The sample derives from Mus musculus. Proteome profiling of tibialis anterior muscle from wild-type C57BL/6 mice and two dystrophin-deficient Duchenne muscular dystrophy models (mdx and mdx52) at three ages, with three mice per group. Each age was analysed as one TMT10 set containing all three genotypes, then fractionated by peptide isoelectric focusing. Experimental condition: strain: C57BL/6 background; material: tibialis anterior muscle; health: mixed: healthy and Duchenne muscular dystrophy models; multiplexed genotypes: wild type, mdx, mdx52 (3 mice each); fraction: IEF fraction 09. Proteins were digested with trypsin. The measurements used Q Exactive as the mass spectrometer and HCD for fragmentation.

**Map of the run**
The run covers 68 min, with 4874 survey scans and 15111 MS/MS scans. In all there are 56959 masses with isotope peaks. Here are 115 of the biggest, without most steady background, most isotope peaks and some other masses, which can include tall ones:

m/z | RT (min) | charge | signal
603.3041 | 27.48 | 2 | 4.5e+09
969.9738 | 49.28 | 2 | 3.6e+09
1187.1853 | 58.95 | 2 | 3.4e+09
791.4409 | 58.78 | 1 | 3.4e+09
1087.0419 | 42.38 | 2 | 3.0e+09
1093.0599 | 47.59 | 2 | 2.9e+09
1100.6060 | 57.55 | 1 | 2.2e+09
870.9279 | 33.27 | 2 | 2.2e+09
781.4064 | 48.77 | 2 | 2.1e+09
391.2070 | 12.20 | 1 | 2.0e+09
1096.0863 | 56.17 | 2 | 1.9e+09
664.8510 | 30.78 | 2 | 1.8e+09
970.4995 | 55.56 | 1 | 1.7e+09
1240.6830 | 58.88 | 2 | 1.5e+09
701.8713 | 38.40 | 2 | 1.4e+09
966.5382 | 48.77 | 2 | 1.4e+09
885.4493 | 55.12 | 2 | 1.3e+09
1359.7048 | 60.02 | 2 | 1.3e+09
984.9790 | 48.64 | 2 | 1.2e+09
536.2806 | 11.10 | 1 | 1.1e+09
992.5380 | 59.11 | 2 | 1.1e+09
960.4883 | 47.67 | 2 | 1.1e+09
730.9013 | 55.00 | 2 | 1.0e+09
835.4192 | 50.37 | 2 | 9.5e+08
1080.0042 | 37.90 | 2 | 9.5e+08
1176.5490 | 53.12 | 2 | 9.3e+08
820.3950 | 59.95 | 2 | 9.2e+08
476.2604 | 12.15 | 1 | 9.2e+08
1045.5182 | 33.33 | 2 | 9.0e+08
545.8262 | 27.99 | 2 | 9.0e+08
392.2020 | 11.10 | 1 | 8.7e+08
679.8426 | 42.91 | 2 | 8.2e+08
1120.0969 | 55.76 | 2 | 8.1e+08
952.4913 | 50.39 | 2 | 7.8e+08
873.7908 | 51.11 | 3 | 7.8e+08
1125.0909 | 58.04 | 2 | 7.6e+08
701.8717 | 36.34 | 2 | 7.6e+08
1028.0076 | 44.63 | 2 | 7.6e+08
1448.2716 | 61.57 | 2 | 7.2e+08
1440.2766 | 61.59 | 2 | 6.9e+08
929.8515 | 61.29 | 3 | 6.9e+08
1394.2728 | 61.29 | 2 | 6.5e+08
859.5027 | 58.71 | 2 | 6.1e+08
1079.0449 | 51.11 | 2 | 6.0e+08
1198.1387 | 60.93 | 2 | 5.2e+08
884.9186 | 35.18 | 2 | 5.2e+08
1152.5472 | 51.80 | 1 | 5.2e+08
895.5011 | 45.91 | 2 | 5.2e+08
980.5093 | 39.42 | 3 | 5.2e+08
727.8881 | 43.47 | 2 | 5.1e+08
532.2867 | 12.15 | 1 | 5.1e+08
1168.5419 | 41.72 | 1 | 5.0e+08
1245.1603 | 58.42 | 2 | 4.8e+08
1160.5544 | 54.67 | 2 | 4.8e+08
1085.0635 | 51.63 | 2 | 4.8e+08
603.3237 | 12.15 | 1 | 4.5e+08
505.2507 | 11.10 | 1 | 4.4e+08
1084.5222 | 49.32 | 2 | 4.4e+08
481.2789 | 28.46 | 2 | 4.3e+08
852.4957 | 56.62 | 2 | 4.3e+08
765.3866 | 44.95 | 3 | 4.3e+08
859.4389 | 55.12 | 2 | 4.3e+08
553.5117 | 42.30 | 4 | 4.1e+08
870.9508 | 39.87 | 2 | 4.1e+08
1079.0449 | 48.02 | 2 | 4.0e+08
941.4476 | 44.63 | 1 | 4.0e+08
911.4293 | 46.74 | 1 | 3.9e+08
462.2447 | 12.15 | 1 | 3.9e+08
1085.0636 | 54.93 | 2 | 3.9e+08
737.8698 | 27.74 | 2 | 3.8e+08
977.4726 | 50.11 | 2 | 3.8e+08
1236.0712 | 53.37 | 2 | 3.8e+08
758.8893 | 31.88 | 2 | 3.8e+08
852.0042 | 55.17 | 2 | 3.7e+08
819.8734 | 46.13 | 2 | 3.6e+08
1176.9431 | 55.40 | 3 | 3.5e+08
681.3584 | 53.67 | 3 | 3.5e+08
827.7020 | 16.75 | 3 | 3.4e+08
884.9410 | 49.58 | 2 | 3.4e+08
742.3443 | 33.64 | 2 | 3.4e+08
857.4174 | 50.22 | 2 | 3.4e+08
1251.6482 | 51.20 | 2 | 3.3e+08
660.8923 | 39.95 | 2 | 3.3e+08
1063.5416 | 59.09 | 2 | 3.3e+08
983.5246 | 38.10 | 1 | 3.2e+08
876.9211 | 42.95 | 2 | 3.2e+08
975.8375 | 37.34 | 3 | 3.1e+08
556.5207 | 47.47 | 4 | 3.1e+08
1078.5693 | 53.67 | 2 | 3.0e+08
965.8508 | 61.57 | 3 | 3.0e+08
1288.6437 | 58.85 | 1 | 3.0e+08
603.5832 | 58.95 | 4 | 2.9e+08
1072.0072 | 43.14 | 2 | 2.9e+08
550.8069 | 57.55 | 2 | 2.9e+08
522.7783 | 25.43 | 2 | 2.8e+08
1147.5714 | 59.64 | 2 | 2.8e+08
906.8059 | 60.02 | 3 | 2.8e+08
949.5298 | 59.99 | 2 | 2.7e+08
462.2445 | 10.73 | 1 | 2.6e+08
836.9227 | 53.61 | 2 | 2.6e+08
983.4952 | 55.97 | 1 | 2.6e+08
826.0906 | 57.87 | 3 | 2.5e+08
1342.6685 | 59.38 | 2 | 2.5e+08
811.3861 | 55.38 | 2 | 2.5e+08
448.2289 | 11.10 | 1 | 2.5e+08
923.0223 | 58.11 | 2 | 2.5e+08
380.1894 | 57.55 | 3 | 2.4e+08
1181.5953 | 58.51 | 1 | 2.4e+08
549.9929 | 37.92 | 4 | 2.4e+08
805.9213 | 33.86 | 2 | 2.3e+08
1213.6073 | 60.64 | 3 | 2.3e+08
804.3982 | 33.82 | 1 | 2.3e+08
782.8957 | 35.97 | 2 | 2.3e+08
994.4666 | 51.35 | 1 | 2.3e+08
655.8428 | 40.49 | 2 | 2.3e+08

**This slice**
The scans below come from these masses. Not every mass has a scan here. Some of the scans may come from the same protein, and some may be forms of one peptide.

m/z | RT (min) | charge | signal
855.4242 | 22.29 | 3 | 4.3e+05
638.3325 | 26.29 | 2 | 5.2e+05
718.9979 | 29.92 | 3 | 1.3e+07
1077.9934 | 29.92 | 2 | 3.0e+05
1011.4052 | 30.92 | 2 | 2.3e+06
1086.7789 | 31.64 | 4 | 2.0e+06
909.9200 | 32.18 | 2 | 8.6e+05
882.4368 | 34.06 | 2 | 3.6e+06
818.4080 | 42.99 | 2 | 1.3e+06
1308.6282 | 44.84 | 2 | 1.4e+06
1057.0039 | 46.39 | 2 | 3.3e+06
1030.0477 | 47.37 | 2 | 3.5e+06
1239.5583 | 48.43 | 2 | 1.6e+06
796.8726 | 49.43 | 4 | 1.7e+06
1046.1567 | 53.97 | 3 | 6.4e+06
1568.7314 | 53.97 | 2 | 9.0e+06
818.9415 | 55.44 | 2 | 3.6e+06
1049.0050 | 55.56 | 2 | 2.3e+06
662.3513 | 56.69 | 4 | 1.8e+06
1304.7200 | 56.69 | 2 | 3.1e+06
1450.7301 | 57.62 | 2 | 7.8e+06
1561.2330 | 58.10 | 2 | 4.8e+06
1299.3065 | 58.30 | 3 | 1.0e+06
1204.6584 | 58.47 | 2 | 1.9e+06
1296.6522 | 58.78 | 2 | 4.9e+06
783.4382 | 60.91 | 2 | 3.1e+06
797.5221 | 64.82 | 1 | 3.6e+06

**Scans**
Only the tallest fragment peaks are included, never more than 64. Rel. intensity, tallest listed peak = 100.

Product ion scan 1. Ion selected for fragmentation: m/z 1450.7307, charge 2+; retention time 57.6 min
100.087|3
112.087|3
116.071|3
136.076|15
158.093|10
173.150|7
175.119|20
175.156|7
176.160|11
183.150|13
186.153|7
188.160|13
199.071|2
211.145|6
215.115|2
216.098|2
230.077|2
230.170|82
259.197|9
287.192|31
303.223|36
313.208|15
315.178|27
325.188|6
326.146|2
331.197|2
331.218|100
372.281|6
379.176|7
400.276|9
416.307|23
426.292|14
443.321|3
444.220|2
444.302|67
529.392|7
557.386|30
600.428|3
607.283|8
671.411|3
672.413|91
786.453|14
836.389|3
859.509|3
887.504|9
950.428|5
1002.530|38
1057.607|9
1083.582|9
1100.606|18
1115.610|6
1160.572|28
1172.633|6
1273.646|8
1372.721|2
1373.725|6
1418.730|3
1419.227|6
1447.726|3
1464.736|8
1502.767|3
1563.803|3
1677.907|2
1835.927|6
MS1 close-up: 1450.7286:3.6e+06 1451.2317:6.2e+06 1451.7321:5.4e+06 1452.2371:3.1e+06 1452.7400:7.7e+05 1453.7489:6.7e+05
Assignments: {"175.119": "y1", "379.176": "y3", "331.218": "b1", "444.302": "b2", "557.386": "b3", "672.413": "b4", "786.453": "b5", "887.504": "b6", "1002.530": "b7", "1115.610": "b8", "1172.633": "b9", "1464.736": "b11", "1563.803": "b12", "158.093": "y1-NH3", "315.178": "y3-CH4SO", "444.220": "y4-CH4SO", "607.283": "y5-CH4SO", "836.389": "y7-CH4SO", "950.428": "y8-CH4SO", "1160.572": "y10-CH4SO", "1273.646": "y11-CH4SO", "1372.721": "y12-CH4SO", "426.292": "b2-H2O", "1447.726": "b11-NH3", "303.223": "a1", "416.307": "a2", "529.392": "a3", "859.509": "a6", "1418.730": "prec-CH4SO^2", "183.150": "internal LP-CO", "211.145": "internal LP", "216.098": "internal NT", "230.077": "internal DN", "325.188": "internal PIN", "112.087": "Imm-R-NH3", "136.076": "Imm-Y", "230.170": "tag ion", "1419.227": "prec-CH4SO^2 13C"}
Interpretation: [TMT6plex]-TIIDNTDLGYEVLPINTQYEGM[Oxidation]R [99%]

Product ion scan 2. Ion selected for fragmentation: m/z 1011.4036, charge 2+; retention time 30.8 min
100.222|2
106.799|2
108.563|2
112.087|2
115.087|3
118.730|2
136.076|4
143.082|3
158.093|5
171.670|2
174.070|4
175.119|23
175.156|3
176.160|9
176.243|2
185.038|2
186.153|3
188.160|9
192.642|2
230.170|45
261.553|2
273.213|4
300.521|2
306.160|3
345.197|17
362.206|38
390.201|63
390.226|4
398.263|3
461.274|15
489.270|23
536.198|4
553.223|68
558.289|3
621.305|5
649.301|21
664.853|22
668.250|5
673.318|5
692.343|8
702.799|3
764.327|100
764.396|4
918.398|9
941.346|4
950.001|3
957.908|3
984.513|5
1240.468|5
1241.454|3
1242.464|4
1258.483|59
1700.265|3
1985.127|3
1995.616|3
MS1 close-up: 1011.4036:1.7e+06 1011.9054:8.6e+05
Assignments: {"175.119": "y1", "306.160": "y2", "553.223": "y4", "668.250": "y5", "941.346": "y8", "1258.483": "y11", "390.201": "b1", "489.270": "b2", "649.301": "b3", "764.327": "b4", "918.398": "b6", "158.093": "y1-NH3", "536.198": "y4-NH3", "1240.468": "y11-H2O", "1241.454": "y11-NH3", "362.206": "a1", "461.274": "a2", "621.305": "a3", "112.087": "Imm-R-NH3", "136.076": "Imm-Y", "230.170": "tag ion", "1242.464": "y11-NH3 13C"}
Interpretation: [TMT6plex]-C[Carbamidomethyl]VC[Carbamidomethyl]DPGYSGEDC[Carbamidomethyl]SMR [99%]

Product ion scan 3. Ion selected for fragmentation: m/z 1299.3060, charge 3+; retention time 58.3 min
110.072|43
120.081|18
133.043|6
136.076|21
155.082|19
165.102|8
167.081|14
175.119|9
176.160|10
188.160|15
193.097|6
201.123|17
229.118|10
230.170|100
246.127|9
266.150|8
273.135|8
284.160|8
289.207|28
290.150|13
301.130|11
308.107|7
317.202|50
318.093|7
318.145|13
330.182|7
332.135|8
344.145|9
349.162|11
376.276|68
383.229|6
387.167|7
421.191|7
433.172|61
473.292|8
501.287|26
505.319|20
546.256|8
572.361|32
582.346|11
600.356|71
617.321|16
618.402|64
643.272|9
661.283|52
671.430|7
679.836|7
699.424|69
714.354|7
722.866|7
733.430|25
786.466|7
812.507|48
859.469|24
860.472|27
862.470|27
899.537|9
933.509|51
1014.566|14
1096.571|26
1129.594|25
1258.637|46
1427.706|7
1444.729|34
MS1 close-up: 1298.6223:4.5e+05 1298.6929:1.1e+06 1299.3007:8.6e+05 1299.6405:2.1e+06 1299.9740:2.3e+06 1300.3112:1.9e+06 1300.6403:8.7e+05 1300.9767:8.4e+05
Assignments: {"376.276": "y1", "505.319": "y2", "618.402": "y3", "733.430": "y4", "862.470": "y5", "933.509": "y6", "1096.571": "y7", "617.321": "y8^2", "1444.729": "y10", "722.866": "y10^2", "317.202": "b1", "501.287": "b3", "600.356": "b4", "699.424": "b5", "812.507": "b6", "899.537": "b7", "1014.566": "b8", "1129.594": "b9", "1258.637": "b10", "1427.706": "y10-NH3", "714.354": "y10-NH3^2", "582.346": "b4-H2O", "289.207": "a1", "473.292": "a3", "572.361": "a4", "671.430": "a5", "155.082": "internal PG", "201.123": "internal IS", "229.118": "internal DL", "266.150": "internal PSV-H2O", "273.135": "internal HY-CO", "284.160": "internal PSV", "301.130": "internal HY", "308.107": "internal FC[Carbamidomethyl]", "318.093": "internal SDD", "318.145": "internal PGY", "344.145": "internal DLD", "349.162": "internal PNH", "383.229": "internal PSVV", "421.191": "internal LFC[Carbamidomethyl]", "433.172": "internal PGYD", "546.256": "internal PGYDL", "661.283": "internal PGYDLD", "110.072": "Imm-H", "120.081": "Imm-F", "133.043": "Imm-C(cam)", "136.076": "Imm-Y", "230.170": "tag ion"}
Interpretation: [TMT6plex]-SPSVVISDDEPGYDLDLFC[Carbamidomethyl]IPNHYAEDLEK[TMT6plex] [99%]

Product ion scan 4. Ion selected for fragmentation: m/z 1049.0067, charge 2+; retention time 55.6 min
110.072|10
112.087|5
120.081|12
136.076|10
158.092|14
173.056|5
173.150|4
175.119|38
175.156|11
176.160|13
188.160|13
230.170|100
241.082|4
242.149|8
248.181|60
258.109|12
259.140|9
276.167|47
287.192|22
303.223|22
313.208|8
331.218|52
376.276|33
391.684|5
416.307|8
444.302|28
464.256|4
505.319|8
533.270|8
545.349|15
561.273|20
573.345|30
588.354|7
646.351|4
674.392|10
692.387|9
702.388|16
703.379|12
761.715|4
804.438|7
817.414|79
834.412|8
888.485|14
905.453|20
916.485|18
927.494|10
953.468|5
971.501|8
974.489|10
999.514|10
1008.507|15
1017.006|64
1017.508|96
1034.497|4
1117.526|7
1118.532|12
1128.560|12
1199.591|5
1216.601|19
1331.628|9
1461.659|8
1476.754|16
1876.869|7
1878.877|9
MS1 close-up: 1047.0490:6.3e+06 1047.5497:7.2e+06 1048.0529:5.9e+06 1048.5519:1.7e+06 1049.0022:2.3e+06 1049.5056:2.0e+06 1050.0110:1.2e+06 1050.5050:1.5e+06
Assignments: {"175.119": "y1", "276.167": "y2", "533.270": "y4", "646.351": "y5", "703.379": "y6", "834.412": "y7", "905.453": "y8", "1034.497": "y9", "331.218": "b1", "444.302": "b2", "573.345": "b3", "702.388": "b4", "817.414": "b5", "916.485": "b6", "158.092": "y1-NH3", "259.140": "y2-NH3", "1117.526": "y10-CH4SO", "1216.601": "y11-CH4SO", "1331.628": "y12-CH4SO", "999.514": "b7-CH4SO", "1128.560": "b8-CH4SO", "303.223": "a1", "416.307": "a2", "545.349": "a3", "674.392": "a4", "888.485": "a6", "1017.006": "prec-CH4SO^2", "112.087": "Imm-R-NH3", "230.170": "tag ion", "1017.508": "prec-CH4SO^2 13C"}
Interpretation: [TMT6plex]-TLEEDVM[Oxidation]EAMGIQETR [99%]

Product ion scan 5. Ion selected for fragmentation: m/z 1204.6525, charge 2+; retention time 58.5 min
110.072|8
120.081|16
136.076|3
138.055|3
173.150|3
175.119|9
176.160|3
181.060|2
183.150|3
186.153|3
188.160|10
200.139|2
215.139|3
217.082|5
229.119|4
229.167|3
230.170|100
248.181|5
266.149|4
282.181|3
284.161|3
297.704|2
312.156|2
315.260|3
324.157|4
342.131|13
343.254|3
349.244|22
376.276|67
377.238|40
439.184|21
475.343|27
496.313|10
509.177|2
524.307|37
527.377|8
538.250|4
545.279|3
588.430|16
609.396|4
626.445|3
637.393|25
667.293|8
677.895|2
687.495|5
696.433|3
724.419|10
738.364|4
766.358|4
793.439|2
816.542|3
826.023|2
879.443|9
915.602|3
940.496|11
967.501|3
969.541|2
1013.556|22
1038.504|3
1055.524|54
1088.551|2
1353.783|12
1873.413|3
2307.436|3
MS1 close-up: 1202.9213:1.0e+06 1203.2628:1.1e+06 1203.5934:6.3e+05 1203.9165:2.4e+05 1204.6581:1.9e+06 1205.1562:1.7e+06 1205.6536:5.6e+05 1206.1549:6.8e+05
Assignments: {"376.276": "y1", "475.343": "y2", "588.430": "y3", "687.495": "y4", "816.542": "y5", "915.602": "y6", "1353.783": "y10", "377.238": "b1", "524.307": "b2", "637.393": "b3", "724.419": "b4", "940.496": "b6", "1055.524": "b7", "793.439": "b5-H2O", "349.244": "a1", "496.313": "a2", "609.396": "a3", "696.433": "a4", "217.082": "internal SE", "229.119": "internal VE", "324.157": "internal PPE", "342.131": "internal EDP", "439.184": "internal EDPP", "538.250": "internal PPEDV", "667.293": "internal PPEDVE", "120.081": "Imm-F", "230.170": "tag ion"}
Interpretation: [TMT6plex]-FFLSSEDPPEDVEVIVK[TMT6plex] [99%]

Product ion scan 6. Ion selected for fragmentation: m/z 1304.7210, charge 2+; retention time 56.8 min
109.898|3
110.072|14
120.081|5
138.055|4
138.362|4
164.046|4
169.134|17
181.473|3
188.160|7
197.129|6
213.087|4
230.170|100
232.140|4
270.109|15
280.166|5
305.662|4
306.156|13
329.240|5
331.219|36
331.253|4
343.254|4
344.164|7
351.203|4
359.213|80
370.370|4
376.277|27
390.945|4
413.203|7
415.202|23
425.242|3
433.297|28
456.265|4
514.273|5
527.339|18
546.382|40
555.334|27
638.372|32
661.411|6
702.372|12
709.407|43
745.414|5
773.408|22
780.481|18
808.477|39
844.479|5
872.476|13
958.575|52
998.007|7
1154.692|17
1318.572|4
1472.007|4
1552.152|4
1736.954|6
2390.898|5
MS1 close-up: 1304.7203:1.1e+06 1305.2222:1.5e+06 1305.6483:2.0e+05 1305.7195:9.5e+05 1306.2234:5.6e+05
Assignments: {"376.277": "y1", "433.297": "y2", "546.382": "y3", "661.411": "y4", "958.575": "y7", "1154.692": "y9", "1736.954": "y15", "359.213": "b1", "456.265": "b2", "555.334": "b3", "702.372": "b4", "773.408": "b5", "872.476": "b6", "638.372": "b4-CH4SO", "709.407": "b5-CH4SO", "808.477": "b6-CH4SO", "331.219": "a1", "527.339": "a3", "745.414": "a5", "844.479": "a6", "169.134": "internal PV-CO", "197.129": "internal PV", "270.109": "internal PGD", "344.164": "internal PVM[Oxidation]", "413.203": "internal PSLD", "415.202": "internal PVM[Oxidation]A", "514.273": "internal PVM[Oxidation]AV", "230.170": "tag ion"}
Interpretation: [TMT6plex]-EPVM[Oxidation]AVPGDLAEPVPSLDLGK[TMT6plex] [99%]

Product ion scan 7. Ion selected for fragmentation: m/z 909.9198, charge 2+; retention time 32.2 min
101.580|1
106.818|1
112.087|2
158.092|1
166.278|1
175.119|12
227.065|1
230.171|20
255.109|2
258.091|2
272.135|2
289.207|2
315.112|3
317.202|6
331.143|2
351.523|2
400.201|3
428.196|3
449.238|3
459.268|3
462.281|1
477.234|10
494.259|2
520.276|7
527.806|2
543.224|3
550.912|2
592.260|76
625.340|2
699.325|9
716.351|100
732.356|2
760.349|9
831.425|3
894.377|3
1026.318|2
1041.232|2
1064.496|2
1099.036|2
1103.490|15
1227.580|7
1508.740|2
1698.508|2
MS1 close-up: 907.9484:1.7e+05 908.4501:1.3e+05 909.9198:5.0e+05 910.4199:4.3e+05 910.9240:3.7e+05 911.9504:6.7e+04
Assignments: {"175.119": "y1", "459.268": "y4", "716.351": "y6", "1227.580": "y11", "317.202": "b1", "477.234": "b2", "592.260": "b3", "760.349": "b5", "1103.490": "b8", "158.092": "y1-NH3", "272.135": "y2-NH3", "699.325": "y6-NH3", "289.207": "a1", "449.238": "a2", "732.356": "a5", "258.091": "internal PC[Carbamidomethyl]", "315.112": "internal PC[Carbamidomethyl]G", "331.143": "internal C[Carbamidomethyl]GL", "428.196": "internal PC[Carbamidomethyl]GL", "112.087": "Imm-R-NH3", "230.171": "tag ion"}
Interpretation: [TMT6plex]-SC[Carbamidomethyl]DPAVEDPC[Carbamidomethyl]GLNR [99%]

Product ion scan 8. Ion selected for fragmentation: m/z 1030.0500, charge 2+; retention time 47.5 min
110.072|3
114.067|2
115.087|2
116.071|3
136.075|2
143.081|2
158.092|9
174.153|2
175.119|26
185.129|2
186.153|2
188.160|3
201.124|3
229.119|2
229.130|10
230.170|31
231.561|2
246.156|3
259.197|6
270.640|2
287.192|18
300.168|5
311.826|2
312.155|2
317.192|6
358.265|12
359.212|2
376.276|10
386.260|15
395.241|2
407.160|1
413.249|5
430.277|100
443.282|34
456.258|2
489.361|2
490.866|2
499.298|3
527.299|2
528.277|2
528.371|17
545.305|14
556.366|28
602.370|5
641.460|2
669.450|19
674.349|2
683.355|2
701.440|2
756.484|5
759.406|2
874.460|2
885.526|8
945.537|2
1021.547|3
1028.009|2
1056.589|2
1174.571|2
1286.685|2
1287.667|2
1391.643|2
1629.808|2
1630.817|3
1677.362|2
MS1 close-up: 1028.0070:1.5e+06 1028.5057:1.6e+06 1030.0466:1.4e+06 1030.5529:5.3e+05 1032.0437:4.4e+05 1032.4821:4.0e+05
Assignments: {"175.119": "y1", "246.156": "y2", "317.192": "y3", "430.277": "y4", "545.305": "y5", "674.349": "y6", "874.460": "y8", "1174.571": "y11", "287.192": "b1", "386.260": "b2", "443.282": "b3", "556.366": "b4", "669.450": "b5", "756.484": "b6", "885.526": "b7", "1056.589": "b9", "1286.685": "b11", "1629.808": "b14", "158.092": "y1-NH3", "229.130": "y2-NH3", "300.168": "y3-NH3", "413.249": "y4-NH3", "527.299": "y5-H2O", "528.277": "y5-NH3", "259.197": "a1", "358.265": "a2", "528.371": "a4", "115.087": "internal AA-CO", "143.081": "internal AA", "185.129": "internal IA", "201.124": "internal IS", "229.119": "internal VE", "230.170": "tag ion", "1630.817": "b14 13C"}
Interpretation: [TMT6plex]-GVGIISEGNETVEDIAAR [99%]

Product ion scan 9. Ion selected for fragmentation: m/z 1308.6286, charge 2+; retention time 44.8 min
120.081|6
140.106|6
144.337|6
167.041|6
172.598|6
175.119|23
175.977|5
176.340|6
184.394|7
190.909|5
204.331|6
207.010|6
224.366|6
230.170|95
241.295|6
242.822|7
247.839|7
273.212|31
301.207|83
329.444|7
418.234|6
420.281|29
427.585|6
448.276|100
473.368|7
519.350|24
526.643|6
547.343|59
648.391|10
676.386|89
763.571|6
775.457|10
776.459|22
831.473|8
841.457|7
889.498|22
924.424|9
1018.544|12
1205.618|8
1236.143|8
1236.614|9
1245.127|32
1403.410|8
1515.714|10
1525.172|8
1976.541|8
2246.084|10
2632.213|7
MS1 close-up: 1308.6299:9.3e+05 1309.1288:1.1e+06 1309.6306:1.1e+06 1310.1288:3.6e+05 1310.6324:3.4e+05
Assignments: {"175.119": "y1", "301.207": "b1", "448.276": "b2", "547.343": "b3", "676.386": "b4", "775.457": "b5", "889.498": "b6", "1018.544": "b7", "273.212": "a1", "420.281": "a2", "519.350": "a3", "648.391": "a4", "120.081": "Imm-F", "230.170": "tag ion"}
Interpretation: [TMT6plex]-AFVEVNEEGTEAAAATAGM[Oxidation]M[Oxidation]TVR [90%]

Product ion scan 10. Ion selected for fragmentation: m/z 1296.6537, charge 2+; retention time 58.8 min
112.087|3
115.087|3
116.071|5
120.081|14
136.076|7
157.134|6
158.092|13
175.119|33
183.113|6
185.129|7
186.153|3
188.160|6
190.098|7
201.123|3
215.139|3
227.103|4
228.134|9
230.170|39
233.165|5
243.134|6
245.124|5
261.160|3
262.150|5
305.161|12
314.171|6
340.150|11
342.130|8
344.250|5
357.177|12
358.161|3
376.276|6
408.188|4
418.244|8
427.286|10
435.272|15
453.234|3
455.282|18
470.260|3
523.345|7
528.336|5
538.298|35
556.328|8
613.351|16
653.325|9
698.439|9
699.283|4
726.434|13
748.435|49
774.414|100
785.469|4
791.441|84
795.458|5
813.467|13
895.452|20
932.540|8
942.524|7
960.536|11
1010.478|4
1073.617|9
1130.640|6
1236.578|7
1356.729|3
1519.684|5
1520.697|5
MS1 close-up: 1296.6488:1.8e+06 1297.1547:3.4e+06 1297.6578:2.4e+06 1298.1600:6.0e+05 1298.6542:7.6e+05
Assignments: {"175.119": "y1", "262.150": "y2", "538.298": "y4", "653.325": "y5", "895.452": "y7", "1010.478": "y8", "1236.578": "y10", "1519.684": "y13", "455.282": "b2", "556.328": "b3", "613.351": "b4", "726.434": "b5", "813.467": "b6", "960.536": "b7", "1073.617": "b8", "1130.640": "b9", "1356.729": "b11", "158.092": "y1-NH3", "245.124": "y2-NH3", "408.188": "y3-NH3", "795.458": "b6-H2O", "942.524": "b7-H2O", "427.286": "a2", "528.336": "a3", "698.439": "a5", "785.469": "a6", "932.540": "a7", "340.150": "internal EDL-H2O", "342.130": "internal PED", "358.161": "internal EDL", "699.283": "internal PEDLED", "112.087": "Imm-R-NH3", "120.081": "Imm-F", "136.076": "Imm-Y", "230.170": "tag ion", "1520.697": "y13 13C"}
Interpretation: [TMT6plex]-PQTGLSFLGPEPEDLEDLYSR [99%]

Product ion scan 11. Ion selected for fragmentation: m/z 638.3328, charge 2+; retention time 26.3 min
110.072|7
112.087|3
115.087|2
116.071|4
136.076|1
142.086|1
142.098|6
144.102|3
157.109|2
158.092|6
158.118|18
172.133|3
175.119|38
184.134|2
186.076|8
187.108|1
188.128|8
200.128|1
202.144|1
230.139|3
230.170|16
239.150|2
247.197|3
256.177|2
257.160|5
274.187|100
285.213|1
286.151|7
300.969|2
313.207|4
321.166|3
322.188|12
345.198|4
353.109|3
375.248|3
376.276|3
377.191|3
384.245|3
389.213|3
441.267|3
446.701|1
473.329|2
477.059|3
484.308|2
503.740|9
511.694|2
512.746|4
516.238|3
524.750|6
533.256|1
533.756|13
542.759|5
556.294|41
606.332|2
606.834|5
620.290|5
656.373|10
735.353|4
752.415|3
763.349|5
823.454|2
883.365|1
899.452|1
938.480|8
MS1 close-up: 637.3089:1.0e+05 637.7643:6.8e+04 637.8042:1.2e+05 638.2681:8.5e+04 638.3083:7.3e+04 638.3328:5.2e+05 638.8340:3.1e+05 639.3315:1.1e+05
Assignments: {"175.119": "y1", "274.187": "y2", "389.213": "y3", "656.373": "y6", "899.452": "y9", "620.290": "b4", "157.109": "y1-H2O", "158.092": "y1-NH3", "256.177": "y2-H2O", "257.160": "y2-NH3", "384.245": "b2-CH4SO", "441.267": "b3-CH4SO", "556.294": "b4-CH4SO", "752.415": "b6-CH4SO", "823.454": "b7-CH4SO", "938.480": "b8-CH4SO", "606.332": "prec-CH4SO^2", "112.087": "Imm-R-NH3", "230.170": "tag ion"}
Interpretation: [TMT6plex]-M[Oxidation]AGDPVAN[Deamidated]VR [99%]

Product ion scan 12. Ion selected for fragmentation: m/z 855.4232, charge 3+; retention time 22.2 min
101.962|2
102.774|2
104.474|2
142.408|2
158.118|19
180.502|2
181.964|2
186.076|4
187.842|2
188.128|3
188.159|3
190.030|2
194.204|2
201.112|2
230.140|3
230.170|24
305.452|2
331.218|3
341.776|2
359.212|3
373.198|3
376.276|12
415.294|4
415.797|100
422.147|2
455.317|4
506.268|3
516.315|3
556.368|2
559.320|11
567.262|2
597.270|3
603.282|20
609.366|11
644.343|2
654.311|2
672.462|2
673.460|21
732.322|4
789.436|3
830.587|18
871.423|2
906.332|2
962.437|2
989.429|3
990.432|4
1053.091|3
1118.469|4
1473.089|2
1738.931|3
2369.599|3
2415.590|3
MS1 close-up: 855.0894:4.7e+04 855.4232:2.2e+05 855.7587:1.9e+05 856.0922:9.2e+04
Assignments: {"376.276": "y1", "830.587": "y3", "415.797": "y3^2", "609.366": "y8^2", "359.212": "b1", "603.282": "b3", "732.322": "b4", "989.429": "b6", "1118.469": "b7", "331.218": "a1", "455.317": "internal PK[TMT6plex]", "230.170": "tag ion"}
Interpretation: [TMT6plex]-EEDEQEEGGDGASGDPK[TMT6plex]K[TMT6plex] [90%]

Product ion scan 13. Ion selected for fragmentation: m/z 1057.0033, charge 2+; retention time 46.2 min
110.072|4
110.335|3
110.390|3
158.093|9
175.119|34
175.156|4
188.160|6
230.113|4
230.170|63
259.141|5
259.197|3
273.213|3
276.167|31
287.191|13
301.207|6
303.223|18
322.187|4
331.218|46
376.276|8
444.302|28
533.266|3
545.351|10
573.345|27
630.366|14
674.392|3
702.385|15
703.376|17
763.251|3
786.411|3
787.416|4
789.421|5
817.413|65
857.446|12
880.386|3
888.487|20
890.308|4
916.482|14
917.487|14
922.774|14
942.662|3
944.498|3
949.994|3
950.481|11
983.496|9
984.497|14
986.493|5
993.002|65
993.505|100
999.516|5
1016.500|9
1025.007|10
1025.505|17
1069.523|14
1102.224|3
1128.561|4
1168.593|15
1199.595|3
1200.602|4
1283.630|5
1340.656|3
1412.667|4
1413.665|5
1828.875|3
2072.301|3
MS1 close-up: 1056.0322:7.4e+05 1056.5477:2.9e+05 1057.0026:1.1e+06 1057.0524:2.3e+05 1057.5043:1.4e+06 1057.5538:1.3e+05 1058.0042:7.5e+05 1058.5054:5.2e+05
Compared with scan 4, this peptide measures about 15.99 Da heavier. The peaks in common include scan 4's b3, b4, b5, b6, y1, y2, y4 and y6.
Assignments: {"175.119": "y1", "276.167": "y2", "533.266": "y4", "703.376": "y6", "331.218": "b1", "444.302": "b2", "573.345": "b3", "702.385": "b4", "817.413": "b5", "916.482": "b6", "158.093": "y1-NH3", "259.141": "y2-NH3", "786.411": "y7-CH4SO", "857.446": "y8-CH4SO", "986.493": "y9-CH4SO", "999.516": "b7-CH4SO", "1128.561": "b8-CH4SO", "1199.595": "b9-CH4SO", "303.223": "a1", "545.351": "a3", "674.392": "a4", "789.421": "a5", "888.487": "a6", "1025.007": "prec-CH4SO^2", "230.170": "tag ion", "917.487": "b6 13C", "1025.505": "prec-CH4SO^2 13C", "1200.602": "b9-CH4SO 13C"}
Interpretation: [TMT6plex]-TLEEDVM[Oxidation]EAM[Oxidation]GIQETR [99%]

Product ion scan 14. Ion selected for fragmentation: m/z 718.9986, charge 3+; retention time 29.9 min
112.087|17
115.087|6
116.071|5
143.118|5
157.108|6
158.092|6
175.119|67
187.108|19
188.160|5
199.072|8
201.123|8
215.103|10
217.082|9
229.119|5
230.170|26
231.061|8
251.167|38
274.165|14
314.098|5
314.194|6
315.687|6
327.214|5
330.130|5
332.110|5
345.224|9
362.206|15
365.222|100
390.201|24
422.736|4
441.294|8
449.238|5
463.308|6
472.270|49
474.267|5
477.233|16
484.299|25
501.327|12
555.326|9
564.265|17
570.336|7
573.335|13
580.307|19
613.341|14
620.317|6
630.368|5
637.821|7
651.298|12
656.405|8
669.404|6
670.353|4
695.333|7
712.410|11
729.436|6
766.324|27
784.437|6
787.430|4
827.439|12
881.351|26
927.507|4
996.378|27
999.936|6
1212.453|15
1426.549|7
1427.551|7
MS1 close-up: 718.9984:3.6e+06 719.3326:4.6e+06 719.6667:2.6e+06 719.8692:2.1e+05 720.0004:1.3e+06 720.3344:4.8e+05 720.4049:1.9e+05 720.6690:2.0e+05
Assignments: {"175.119": "y1", "501.327": "y4", "251.167": "y4^2", "630.368": "y5", "315.687": "y5^2", "729.436": "y6", "365.222": "y6^2", "422.736": "y7^2", "472.270": "y8^2", "580.307": "y10^2", "637.821": "y11^2", "695.333": "y12^2", "390.201": "b1", "477.233": "b2", "564.265": "b3", "651.298": "b4", "766.324": "b5", "881.351": "b6", "996.378": "b7", "1212.453": "b9", "1426.549": "b11", "157.108": "y1-H2O", "158.092": "y1-NH3", "314.194": "y2-NH3", "484.299": "y4-NH3", "613.341": "y5-NH3", "712.410": "y6-NH3", "827.439": "y7-NH3", "362.206": "a1", "449.238": "a2", "187.108": "internal DV-CO", "199.072": "internal DT-H2O", "201.123": "internal VE-CO", "215.103": "internal DV", "217.082": "internal DT", "229.119": "internal VE", "231.061": "internal DD", "314.098": "internal DDT-H2O", "327.214": "internal GLR", "330.130": "internal DVD", "332.110": "internal DDT", "112.087": "Imm-R-NH3", "230.170": "tag ion", "1427.551": "b11 13C"}
Interpretation: [TMT6plex]-C[Carbamidomethyl]SSSDDDTDVDVEGLRR [99%]

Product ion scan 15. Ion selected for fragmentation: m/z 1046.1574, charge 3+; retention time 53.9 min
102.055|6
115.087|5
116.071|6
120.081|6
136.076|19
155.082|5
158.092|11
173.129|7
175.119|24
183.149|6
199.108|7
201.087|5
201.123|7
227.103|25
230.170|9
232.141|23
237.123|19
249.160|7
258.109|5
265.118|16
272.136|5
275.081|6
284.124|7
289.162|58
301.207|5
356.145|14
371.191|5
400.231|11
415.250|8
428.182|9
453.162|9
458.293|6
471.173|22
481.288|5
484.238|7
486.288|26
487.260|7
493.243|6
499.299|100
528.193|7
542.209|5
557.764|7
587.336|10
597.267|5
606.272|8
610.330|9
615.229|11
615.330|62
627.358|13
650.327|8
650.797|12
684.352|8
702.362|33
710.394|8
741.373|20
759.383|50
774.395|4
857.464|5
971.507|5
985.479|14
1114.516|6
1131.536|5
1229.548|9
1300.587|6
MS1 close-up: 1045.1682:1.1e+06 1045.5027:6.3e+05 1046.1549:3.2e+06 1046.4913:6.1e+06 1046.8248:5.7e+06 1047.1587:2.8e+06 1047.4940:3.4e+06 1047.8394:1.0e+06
Assignments: {"175.119": "y1", "232.141": "y2", "289.162": "y3", "499.299": "y5", "627.358": "y6", "774.395": "y7", "301.207": "b1", "415.250": "b3", "486.288": "b4", "615.330": "b5", "702.362": "b6", "759.383": "b7", "985.479": "b9", "1114.516": "b10", "1229.548": "b11", "1300.587": "b12", "158.092": "y1-NH3", "272.136": "y3-NH3", "610.330": "y6-NH3", "710.394": "y7-CH4SO", "857.464": "y8-CH4SO", "971.507": "y9-CH4SO", "1131.536": "y10-CH4SO", "684.352": "b6-H2O", "741.373": "b7-H2O", "458.293": "a4", "587.336": "a5", "155.082": "internal GP", "173.129": "internal LS-CO", "199.108": "internal PE-CO", "201.087": "internal AE", "201.123": "internal LS", "227.103": "internal PE", "258.109": "internal GAE", "275.081": "internal C[Carbamidomethyl]N", "284.124": "internal GPE", "356.145": "internal PEE", "371.191": "internal LGAE", "471.173": "internal PEED", "542.209": "internal PEEDA", "102.055": "Imm-E", "120.081": "Imm-F", "230.170": "tag ion"}
Interpretation: [TMT6plex]-AGGAESGPEEDALSLGAEAC[Carbamidomethyl]NFM[Oxidation]QPLGGR [99%]

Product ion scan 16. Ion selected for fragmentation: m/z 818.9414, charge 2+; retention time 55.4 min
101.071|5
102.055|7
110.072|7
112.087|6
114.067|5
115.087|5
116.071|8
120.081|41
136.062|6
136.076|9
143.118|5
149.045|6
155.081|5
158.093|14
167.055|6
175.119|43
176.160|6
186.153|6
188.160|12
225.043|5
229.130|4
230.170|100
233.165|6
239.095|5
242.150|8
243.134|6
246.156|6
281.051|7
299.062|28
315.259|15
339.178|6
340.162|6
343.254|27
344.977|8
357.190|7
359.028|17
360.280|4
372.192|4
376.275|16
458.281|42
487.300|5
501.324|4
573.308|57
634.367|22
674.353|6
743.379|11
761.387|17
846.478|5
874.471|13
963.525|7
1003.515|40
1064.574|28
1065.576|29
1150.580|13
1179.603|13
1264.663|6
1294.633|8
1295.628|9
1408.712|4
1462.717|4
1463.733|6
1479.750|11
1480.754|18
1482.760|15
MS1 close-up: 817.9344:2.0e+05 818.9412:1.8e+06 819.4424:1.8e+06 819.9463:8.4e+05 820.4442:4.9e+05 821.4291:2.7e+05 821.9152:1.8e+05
Assignments: {"175.119": "y1", "246.156": "y2", "487.300": "y4", "634.367": "y5", "963.525": "y8", "1064.574": "y9", "1179.603": "y10", "1294.633": "y11", "343.254": "b1", "458.281": "b2", "573.308": "b3", "674.353": "b4", "761.387": "b5", "874.471": "b6", "1003.515": "b7", "1150.580": "b8", "158.093": "y1-NH3", "229.130": "y2-NH3", "357.190": "y3-NH3", "743.379": "b5-H2O", "315.259": "a1", "846.478": "a6", "242.150": "internal LQ", "243.134": "internal LE", "101.071": "Imm-Q", "102.055": "Imm-E", "112.087": "Imm-R-NH3", "120.081": "Imm-F", "230.170": "tag ion", "1065.576": "y9 13C", "1295.628": "y11 13C"}
Interpretation: [TMT6plex]-LDDTSLEFLQAR [99%]

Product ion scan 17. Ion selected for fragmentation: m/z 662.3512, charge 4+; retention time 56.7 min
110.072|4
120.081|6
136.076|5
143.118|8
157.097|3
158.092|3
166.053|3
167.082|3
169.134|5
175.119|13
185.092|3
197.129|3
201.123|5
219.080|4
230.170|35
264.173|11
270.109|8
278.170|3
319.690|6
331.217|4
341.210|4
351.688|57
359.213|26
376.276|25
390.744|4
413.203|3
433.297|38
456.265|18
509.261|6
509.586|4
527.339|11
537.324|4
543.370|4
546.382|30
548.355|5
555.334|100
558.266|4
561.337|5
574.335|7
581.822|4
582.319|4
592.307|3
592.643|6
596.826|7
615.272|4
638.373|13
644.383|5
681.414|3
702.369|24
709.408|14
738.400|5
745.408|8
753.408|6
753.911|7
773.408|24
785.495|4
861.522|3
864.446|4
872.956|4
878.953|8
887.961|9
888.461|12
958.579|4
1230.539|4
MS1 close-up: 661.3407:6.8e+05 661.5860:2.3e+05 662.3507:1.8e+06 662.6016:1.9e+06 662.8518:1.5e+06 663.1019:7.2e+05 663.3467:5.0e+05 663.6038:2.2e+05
Against scan 6, the neutral mass is about 37.95 Da heavier. Shared peaks include that scan's b2, b3, b4, b5, y1, y2, y3 and y7.
Assignments: {"376.276": "y1", "433.297": "y2", "546.382": "y3", "861.522": "y6", "958.579": "y7", "753.408": "y12^2", "887.961": "y15^2", "359.213": "b1", "456.265": "b2", "555.334": "b3", "702.369": "b4", "773.408": "b5", "644.383": "y4-NH3", "878.953": "y15-H2O^2", "537.324": "b3-H2O", "638.373": "b4-CH4SO", "709.408": "b5-CH4SO", "331.217": "a1", "527.339": "a3", "745.408": "a5", "157.097": "internal PS-CO", "167.082": "internal PS-H2O", "169.134": "internal PV-CO", "185.092": "internal PS", "197.129": "internal PV", "201.123": "internal SL", "219.080": "internal M[Oxidation]A", "270.109": "internal PGD", "413.203": "internal PSLD", "230.170": "tag ion", "753.911": "y12^2 13C", "888.461": "y15^2 13C"}
Interpretation: [TMT6plex]-EPVM[Oxidation]AVPGDLAEPVPSLDLGK[TMT6plex] with a calcium ion in place of two protons (+37.947 Da) (unlocalised) [90%]

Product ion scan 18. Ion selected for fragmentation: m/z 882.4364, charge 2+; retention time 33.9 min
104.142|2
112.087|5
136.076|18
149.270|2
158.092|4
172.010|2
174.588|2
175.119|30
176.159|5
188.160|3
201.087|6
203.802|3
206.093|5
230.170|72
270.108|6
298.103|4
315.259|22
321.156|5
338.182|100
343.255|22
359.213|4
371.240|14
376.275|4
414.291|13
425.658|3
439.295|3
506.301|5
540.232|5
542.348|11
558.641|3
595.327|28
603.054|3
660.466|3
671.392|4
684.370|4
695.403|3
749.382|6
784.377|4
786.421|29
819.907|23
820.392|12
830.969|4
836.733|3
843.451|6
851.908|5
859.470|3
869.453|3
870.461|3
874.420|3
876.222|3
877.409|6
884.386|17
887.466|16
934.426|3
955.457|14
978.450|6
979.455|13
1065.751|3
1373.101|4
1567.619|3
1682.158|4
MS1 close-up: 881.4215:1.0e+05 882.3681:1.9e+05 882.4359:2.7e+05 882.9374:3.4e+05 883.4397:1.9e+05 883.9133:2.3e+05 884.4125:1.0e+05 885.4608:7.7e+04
Assignments: {"175.119": "y1", "338.182": "y2", "877.409": "y7", "978.450": "y8", "343.255": "b1", "414.291": "b2", "542.348": "b3", "671.392": "b4", "786.421": "b5", "887.466": "b6", "158.092": "y1-NH3", "321.156": "y2-NH3", "869.453": "b6-H2O", "315.259": "a1", "859.470": "a6", "540.232": "internal PPETD", "112.087": "Imm-R-NH3", "136.076": "Imm-Y", "230.170": "tag ion", "870.461": "b6-H2O 13C"}
Interpretation: [TMT6plex]-LAQEDTPPETDYR [99%]

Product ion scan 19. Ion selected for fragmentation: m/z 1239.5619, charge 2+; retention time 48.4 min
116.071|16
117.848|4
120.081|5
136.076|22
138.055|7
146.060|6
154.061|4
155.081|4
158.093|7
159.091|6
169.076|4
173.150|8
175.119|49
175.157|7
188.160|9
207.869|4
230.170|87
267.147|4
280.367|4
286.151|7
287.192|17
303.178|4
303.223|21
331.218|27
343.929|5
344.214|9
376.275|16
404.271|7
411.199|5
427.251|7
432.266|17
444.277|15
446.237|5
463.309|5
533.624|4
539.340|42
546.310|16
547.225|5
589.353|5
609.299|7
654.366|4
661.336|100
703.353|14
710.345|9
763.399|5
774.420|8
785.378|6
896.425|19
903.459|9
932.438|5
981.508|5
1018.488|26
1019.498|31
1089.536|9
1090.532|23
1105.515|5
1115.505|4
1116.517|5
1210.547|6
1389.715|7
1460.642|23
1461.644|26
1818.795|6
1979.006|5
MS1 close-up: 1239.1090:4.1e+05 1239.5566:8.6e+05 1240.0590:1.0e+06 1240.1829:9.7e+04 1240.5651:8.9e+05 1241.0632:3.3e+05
Assignments: {"175.119": "y1", "303.178": "y2", "446.237": "y3", "609.299": "y4", "710.345": "y5", "896.425": "y6", "1210.547": "y9", "1460.642": "y11", "331.218": "b1", "432.266": "b2", "546.310": "b3", "661.336": "b4", "774.420": "b5", "903.459": "b6", "1018.488": "b7", "1105.515": "b8", "158.093": "y1-NH3", "286.151": "y2-NH3", "303.223": "a1", "404.271": "a2", "136.076": "Imm-Y", "159.091": "Imm-W", "230.170": "tag ion", "1019.498": "b7 13C", "1461.644": "y11 13C"}
Interpretation: [TMT6plex]-TTNDLEDSYGQEWTYE[Methyl]QR [90%]

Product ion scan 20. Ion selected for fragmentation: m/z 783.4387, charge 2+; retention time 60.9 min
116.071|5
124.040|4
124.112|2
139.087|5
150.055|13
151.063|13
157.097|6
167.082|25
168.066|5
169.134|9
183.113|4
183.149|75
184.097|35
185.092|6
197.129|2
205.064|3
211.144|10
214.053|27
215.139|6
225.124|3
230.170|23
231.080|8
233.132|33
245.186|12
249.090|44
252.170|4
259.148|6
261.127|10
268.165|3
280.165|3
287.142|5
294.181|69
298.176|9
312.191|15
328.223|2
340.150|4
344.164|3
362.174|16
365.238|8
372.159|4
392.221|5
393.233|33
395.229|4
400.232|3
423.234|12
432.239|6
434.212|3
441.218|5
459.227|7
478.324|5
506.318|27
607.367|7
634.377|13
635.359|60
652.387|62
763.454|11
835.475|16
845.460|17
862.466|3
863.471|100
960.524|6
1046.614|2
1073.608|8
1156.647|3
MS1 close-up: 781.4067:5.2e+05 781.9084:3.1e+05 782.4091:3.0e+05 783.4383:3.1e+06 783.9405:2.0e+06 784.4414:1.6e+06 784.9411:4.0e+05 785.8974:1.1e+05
Assignments: {"245.186": "y2", "392.221": "y3", "393.233": "b1", "506.318": "b2", "635.359": "b3", "863.471": "b4", "960.524": "b5", "1073.608": "b6", "328.223": "y3-CH4SO", "845.460": "b4-H2O", "1156.647": "b7-H2O", "365.238": "a1", "478.324": "a2", "607.367": "a3", "835.475": "a4", "294.181": "internal PIT-H2O", "312.191": "internal PIT", "344.164": "internal ITM[Oxidation]-H2O", "362.174": "internal ITM[Oxidation]", "459.227": "internal PITM[Oxidation]", "230.170": "tag ion"}
Interpretation: [TMT6plex]-YLEK[Succinyl]PITM[Oxidation]LL [90%]

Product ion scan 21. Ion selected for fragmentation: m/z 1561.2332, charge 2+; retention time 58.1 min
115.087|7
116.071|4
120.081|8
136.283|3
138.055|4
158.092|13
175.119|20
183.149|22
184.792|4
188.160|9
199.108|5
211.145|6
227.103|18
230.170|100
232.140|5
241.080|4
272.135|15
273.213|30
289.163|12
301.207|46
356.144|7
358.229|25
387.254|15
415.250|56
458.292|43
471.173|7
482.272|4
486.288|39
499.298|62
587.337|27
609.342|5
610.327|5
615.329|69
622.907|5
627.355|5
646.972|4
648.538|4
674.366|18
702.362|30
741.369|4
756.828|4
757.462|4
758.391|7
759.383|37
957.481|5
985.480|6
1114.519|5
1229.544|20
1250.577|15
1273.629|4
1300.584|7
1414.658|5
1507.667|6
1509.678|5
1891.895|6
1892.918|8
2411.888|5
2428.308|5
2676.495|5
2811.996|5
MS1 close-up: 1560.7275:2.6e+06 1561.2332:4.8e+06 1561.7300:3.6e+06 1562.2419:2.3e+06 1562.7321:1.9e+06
Assignments: {"175.119": "y1", "232.140": "y2", "289.163": "y3", "499.298": "y5", "627.355": "y6", "758.391": "y7", "1250.577": "y11", "1507.667": "y14", "301.207": "b1", "358.229": "b2", "415.250": "b3", "486.288": "b4", "615.329": "b5", "702.362": "b6", "759.383": "b7", "985.480": "b9", "1114.519": "b10", "1229.544": "b11", "1300.584": "b12", "158.092": "y1-NH3", "272.135": "y3-NH3", "482.272": "y5-NH3", "610.327": "y6-NH3", "741.369": "b7-H2O", "273.213": "a1", "387.254": "a3", "458.292": "a4", "587.337": "a5", "674.366": "a6", "957.481": "a9", "183.149": "internal PL-CO", "199.108": "internal PE-CO", "211.145": "internal PL", "227.103": "internal PE", "356.144": "internal PEE", "471.173": "internal PEED", "120.081": "Imm-F", "230.170": "tag ion"}
Interpretation: [TMT6plex]-AGGAESGPEEDALSLGAEAC[Carbamidomethyl]NFMQPLGGR picked at isotope +1 [99%]

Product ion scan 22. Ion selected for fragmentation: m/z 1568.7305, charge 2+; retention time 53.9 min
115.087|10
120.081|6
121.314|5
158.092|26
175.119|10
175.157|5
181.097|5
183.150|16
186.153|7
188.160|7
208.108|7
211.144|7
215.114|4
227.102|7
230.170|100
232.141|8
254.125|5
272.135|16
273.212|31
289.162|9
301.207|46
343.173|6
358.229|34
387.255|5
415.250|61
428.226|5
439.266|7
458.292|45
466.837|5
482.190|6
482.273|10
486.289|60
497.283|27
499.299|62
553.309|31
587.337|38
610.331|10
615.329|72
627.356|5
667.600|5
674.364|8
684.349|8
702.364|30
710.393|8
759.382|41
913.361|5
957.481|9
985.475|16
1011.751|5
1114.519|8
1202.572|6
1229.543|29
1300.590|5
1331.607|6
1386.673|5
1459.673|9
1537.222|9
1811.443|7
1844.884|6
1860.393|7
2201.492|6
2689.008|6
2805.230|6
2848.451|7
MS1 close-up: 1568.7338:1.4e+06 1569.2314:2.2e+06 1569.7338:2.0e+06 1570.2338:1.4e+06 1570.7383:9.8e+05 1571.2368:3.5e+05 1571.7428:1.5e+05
Same neutral mass as scan 15, at another charge and at about the same time. The peaks in common include scan 15's b10, b11, b12, y1, y2, y3, y5 and y6.
Assignments: {"175.119": "y1", "232.141": "y2", "289.162": "y3", "499.299": "y5", "627.356": "y6", "301.207": "b1", "358.229": "b2", "415.250": "b3", "486.289": "b4", "615.329": "b5", "702.364": "b6", "759.382": "b7", "985.475": "b9", "1114.519": "b10", "1229.543": "b11", "1300.590": "b12", "158.092": "y1-NH3", "215.114": "y2-NH3", "272.135": "y3-NH3", "482.273": "y5-NH3", "610.331": "y6-NH3", "710.393": "y7-CH4SO", "1202.572": "y11-CH4SO", "1459.673": "y14-CH4SO", "684.349": "b6-H2O", "273.212": "a1", "387.255": "a3", "458.292": "a4", "587.337": "a5", "674.364": "a6", "957.481": "a9", "183.150": "internal PL-CO", "211.144": "internal PL", "227.102": "internal PE", "120.081": "Imm-F", "230.170": "tag ion"}
Interpretation: [TMT6plex]-AGGAESGPEEDALSLGAEAC[Carbamidomethyl]NFM[Oxidation]QPLGGR [99%]

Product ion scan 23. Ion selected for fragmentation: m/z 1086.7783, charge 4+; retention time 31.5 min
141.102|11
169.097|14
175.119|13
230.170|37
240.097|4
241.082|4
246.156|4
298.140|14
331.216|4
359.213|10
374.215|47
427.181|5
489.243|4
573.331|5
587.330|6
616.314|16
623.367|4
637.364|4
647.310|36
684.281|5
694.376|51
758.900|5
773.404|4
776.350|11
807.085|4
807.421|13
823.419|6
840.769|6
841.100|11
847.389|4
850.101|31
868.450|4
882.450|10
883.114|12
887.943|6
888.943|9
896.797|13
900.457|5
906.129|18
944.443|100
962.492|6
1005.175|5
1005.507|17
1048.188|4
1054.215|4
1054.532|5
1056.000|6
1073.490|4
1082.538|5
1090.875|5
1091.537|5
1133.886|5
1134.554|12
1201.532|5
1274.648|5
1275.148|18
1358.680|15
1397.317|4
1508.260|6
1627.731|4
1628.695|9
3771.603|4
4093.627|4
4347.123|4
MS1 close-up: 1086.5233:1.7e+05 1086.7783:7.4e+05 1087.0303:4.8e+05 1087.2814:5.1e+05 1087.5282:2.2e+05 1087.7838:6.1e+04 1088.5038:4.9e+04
Assignments: {"175.119": "y1", "246.156": "y2", "374.215": "y3", "489.243": "y4", "647.310": "y6", "776.350": "y7", "847.389": "y8", "944.443": "y9", "1073.490": "y10", "1627.731": "y15", "359.213": "b1", "616.314": "b3", "587.330": "b6^2", "694.376": "b8^2", "758.900": "b9^2", "823.419": "b10^2", "887.943": "b11^2", "773.404": "b14^3", "807.085": "b15^3", "1274.648": "b16^2", "850.101": "b16^3", "882.450": "b17^3", "1358.680": "b18^2", "906.129": "b18^3", "1005.175": "b21^3", "1048.188": "b22^3", "1090.875": "b23^3", "1133.886": "b24^3", "331.216": "a1", "141.102": "internal PA-CO", "169.097": "internal PA", "298.140": "internal EPA", "427.181": "internal PAEE", "684.281": "internal PAEEQE", "230.170": "tag ion", "807.421": "b15^3 13C", "1005.507": "b21^3 13C", "1275.148": "b16^2 13C"}
Interpretation: [TMT6plex]-EQEAEK[TMT6plex]VDEEEGEK[TMT6plex]TEPAPAEEQEPAEGTDQAR picked at isotope +1 [99%]

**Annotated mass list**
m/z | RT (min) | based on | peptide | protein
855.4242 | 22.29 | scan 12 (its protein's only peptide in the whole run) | [TMT6plex]-EEDEQEEGGDGASGDPK[TMT6plex]K[TMT6plex] | Pdap1 (rests on one peptide)
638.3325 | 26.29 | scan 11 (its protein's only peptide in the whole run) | [TMT6plex]-M[Oxidation]AGDPVAN[Deamidated]VR | Ppp2r1a (rests on one peptide)
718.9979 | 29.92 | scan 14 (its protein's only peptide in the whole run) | [TMT6plex]-C[Carbamidomethyl]SSSDDDTDVDVEGLRR | Pbxip1 (rests on one peptide)
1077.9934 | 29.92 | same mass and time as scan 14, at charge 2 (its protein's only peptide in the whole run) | [TMT6plex]-C[Carbamidomethyl]SSSDDDTDVDVEGLRR | Pbxip1 (rests on one peptide)
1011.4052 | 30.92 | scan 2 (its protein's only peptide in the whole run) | [TMT6plex]-C[Carbamidomethyl]VC[Carbamidomethyl]DPGYSGEDC[Carbamidomethyl]SMR | Tnxb (rests on one peptide)
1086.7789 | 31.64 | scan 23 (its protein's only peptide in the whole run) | [TMT6plex]-EQEAEK[TMT6plex]VDEEEGEK[TMT6plex]TEPAPAEEQEPAEGTDQAR picked at isotope +1 | Akap12 (rests on one peptide)
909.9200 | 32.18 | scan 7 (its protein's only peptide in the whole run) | [TMT6plex]-SC[Carbamidomethyl]DPAVEDPC[Carbamidomethyl]GLNR | Xpo5 (rests on one peptide)
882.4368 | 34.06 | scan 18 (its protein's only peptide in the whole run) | [TMT6plex]-LAQEDTPPETDYR | Usp25 (rests on one peptide)
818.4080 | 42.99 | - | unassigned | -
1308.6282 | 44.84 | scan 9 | [TMT6plex]-AFVEVNEEGTEAAAATAGM[Oxidation]M[Oxidation]TVR | Serpinb6
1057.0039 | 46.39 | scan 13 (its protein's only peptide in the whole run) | [TMT6plex]-TLEEDVM[Oxidation]EAM[Oxidation]GIQETR | Mrpl24 (rests on one peptide)
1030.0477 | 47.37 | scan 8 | [TMT6plex]-GVGIISEGNETVEDIAAR | Atp1a2 (or a close relative)
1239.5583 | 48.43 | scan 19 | [TMT6plex]-TTNDLEDSYGQEWTYE[Methyl]QR | Atp1a2
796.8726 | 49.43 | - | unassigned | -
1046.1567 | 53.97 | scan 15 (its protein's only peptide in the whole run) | [TMT6plex]-AGGAESGPEEDALSLGAEAC[Carbamidomethyl]NFM[Oxidation]QPLGGR | Synpo2l (rests on one peptide)
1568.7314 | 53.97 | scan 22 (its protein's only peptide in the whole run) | [TMT6plex]-AGGAESGPEEDALSLGAEAC[Carbamidomethyl]NFM[Oxidation]QPLGGR | Synpo2l (rests on one peptide)
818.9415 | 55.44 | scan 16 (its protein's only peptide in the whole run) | [TMT6plex]-LDDTSLEFLQAR | Fbxl4 (rests on one peptide)
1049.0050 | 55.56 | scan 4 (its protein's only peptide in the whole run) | [TMT6plex]-TLEEDVM[Oxidation]EAMGIQETR | Mrpl24 (rests on one peptide)
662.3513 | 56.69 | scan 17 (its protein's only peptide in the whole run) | [TMT6plex]-EPVM[Oxidation]AVPGDLAEPVPSLDLGK[TMT6plex] with a calcium ion in place of two protons (+37.947 Da) (unlocalised) | Myoz3 (rests on one peptide)
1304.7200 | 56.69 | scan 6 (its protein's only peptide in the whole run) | [TMT6plex]-EPVM[Oxidation]AVPGDLAEPVPSLDLGK[TMT6plex] | Myoz3 (rests on one peptide)
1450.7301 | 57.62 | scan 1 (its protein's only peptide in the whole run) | [TMT6plex]-TIIDNTDLGYEVLPINTQYEGM[Oxidation]R | Slc25a46 (rests on one peptide)
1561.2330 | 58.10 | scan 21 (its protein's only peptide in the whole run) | [TMT6plex]-AGGAESGPEEDALSLGAEAC[Carbamidomethyl]NFMQPLGGR picked at isotope +1 | Synpo2l (rests on one peptide)
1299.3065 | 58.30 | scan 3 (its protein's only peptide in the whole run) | [TMT6plex]-SPSVVISDDEPGYDLDLFC[Carbamidomethyl]IPNHYAEDLEK[TMT6plex] | Hprt1 (rests on one peptide)
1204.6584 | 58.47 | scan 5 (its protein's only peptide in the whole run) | [TMT6plex]-FFLSSEDPPEDVEVIVK[TMT6plex] | Apaf1 (rests on one peptide)
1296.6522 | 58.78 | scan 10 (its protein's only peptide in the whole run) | [TMT6plex]-PQTGLSFLGPEPEDLEDLYSR | Psmc4 (rests on one peptide)
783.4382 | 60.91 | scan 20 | [TMT6plex]-YLEK[Succinyl]PITM[Oxidation]LL | Dlat
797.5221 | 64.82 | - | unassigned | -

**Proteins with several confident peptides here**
- Scans 8 and 19: 2 peptides of Sodium/potassium-transporting ATPase subunit alpha-2 (Atp1a2, Q6PIE5). These scans cover residues 627-644 and 891-908 of its 1020 residues. 1 of the peptides could also come from a close relative.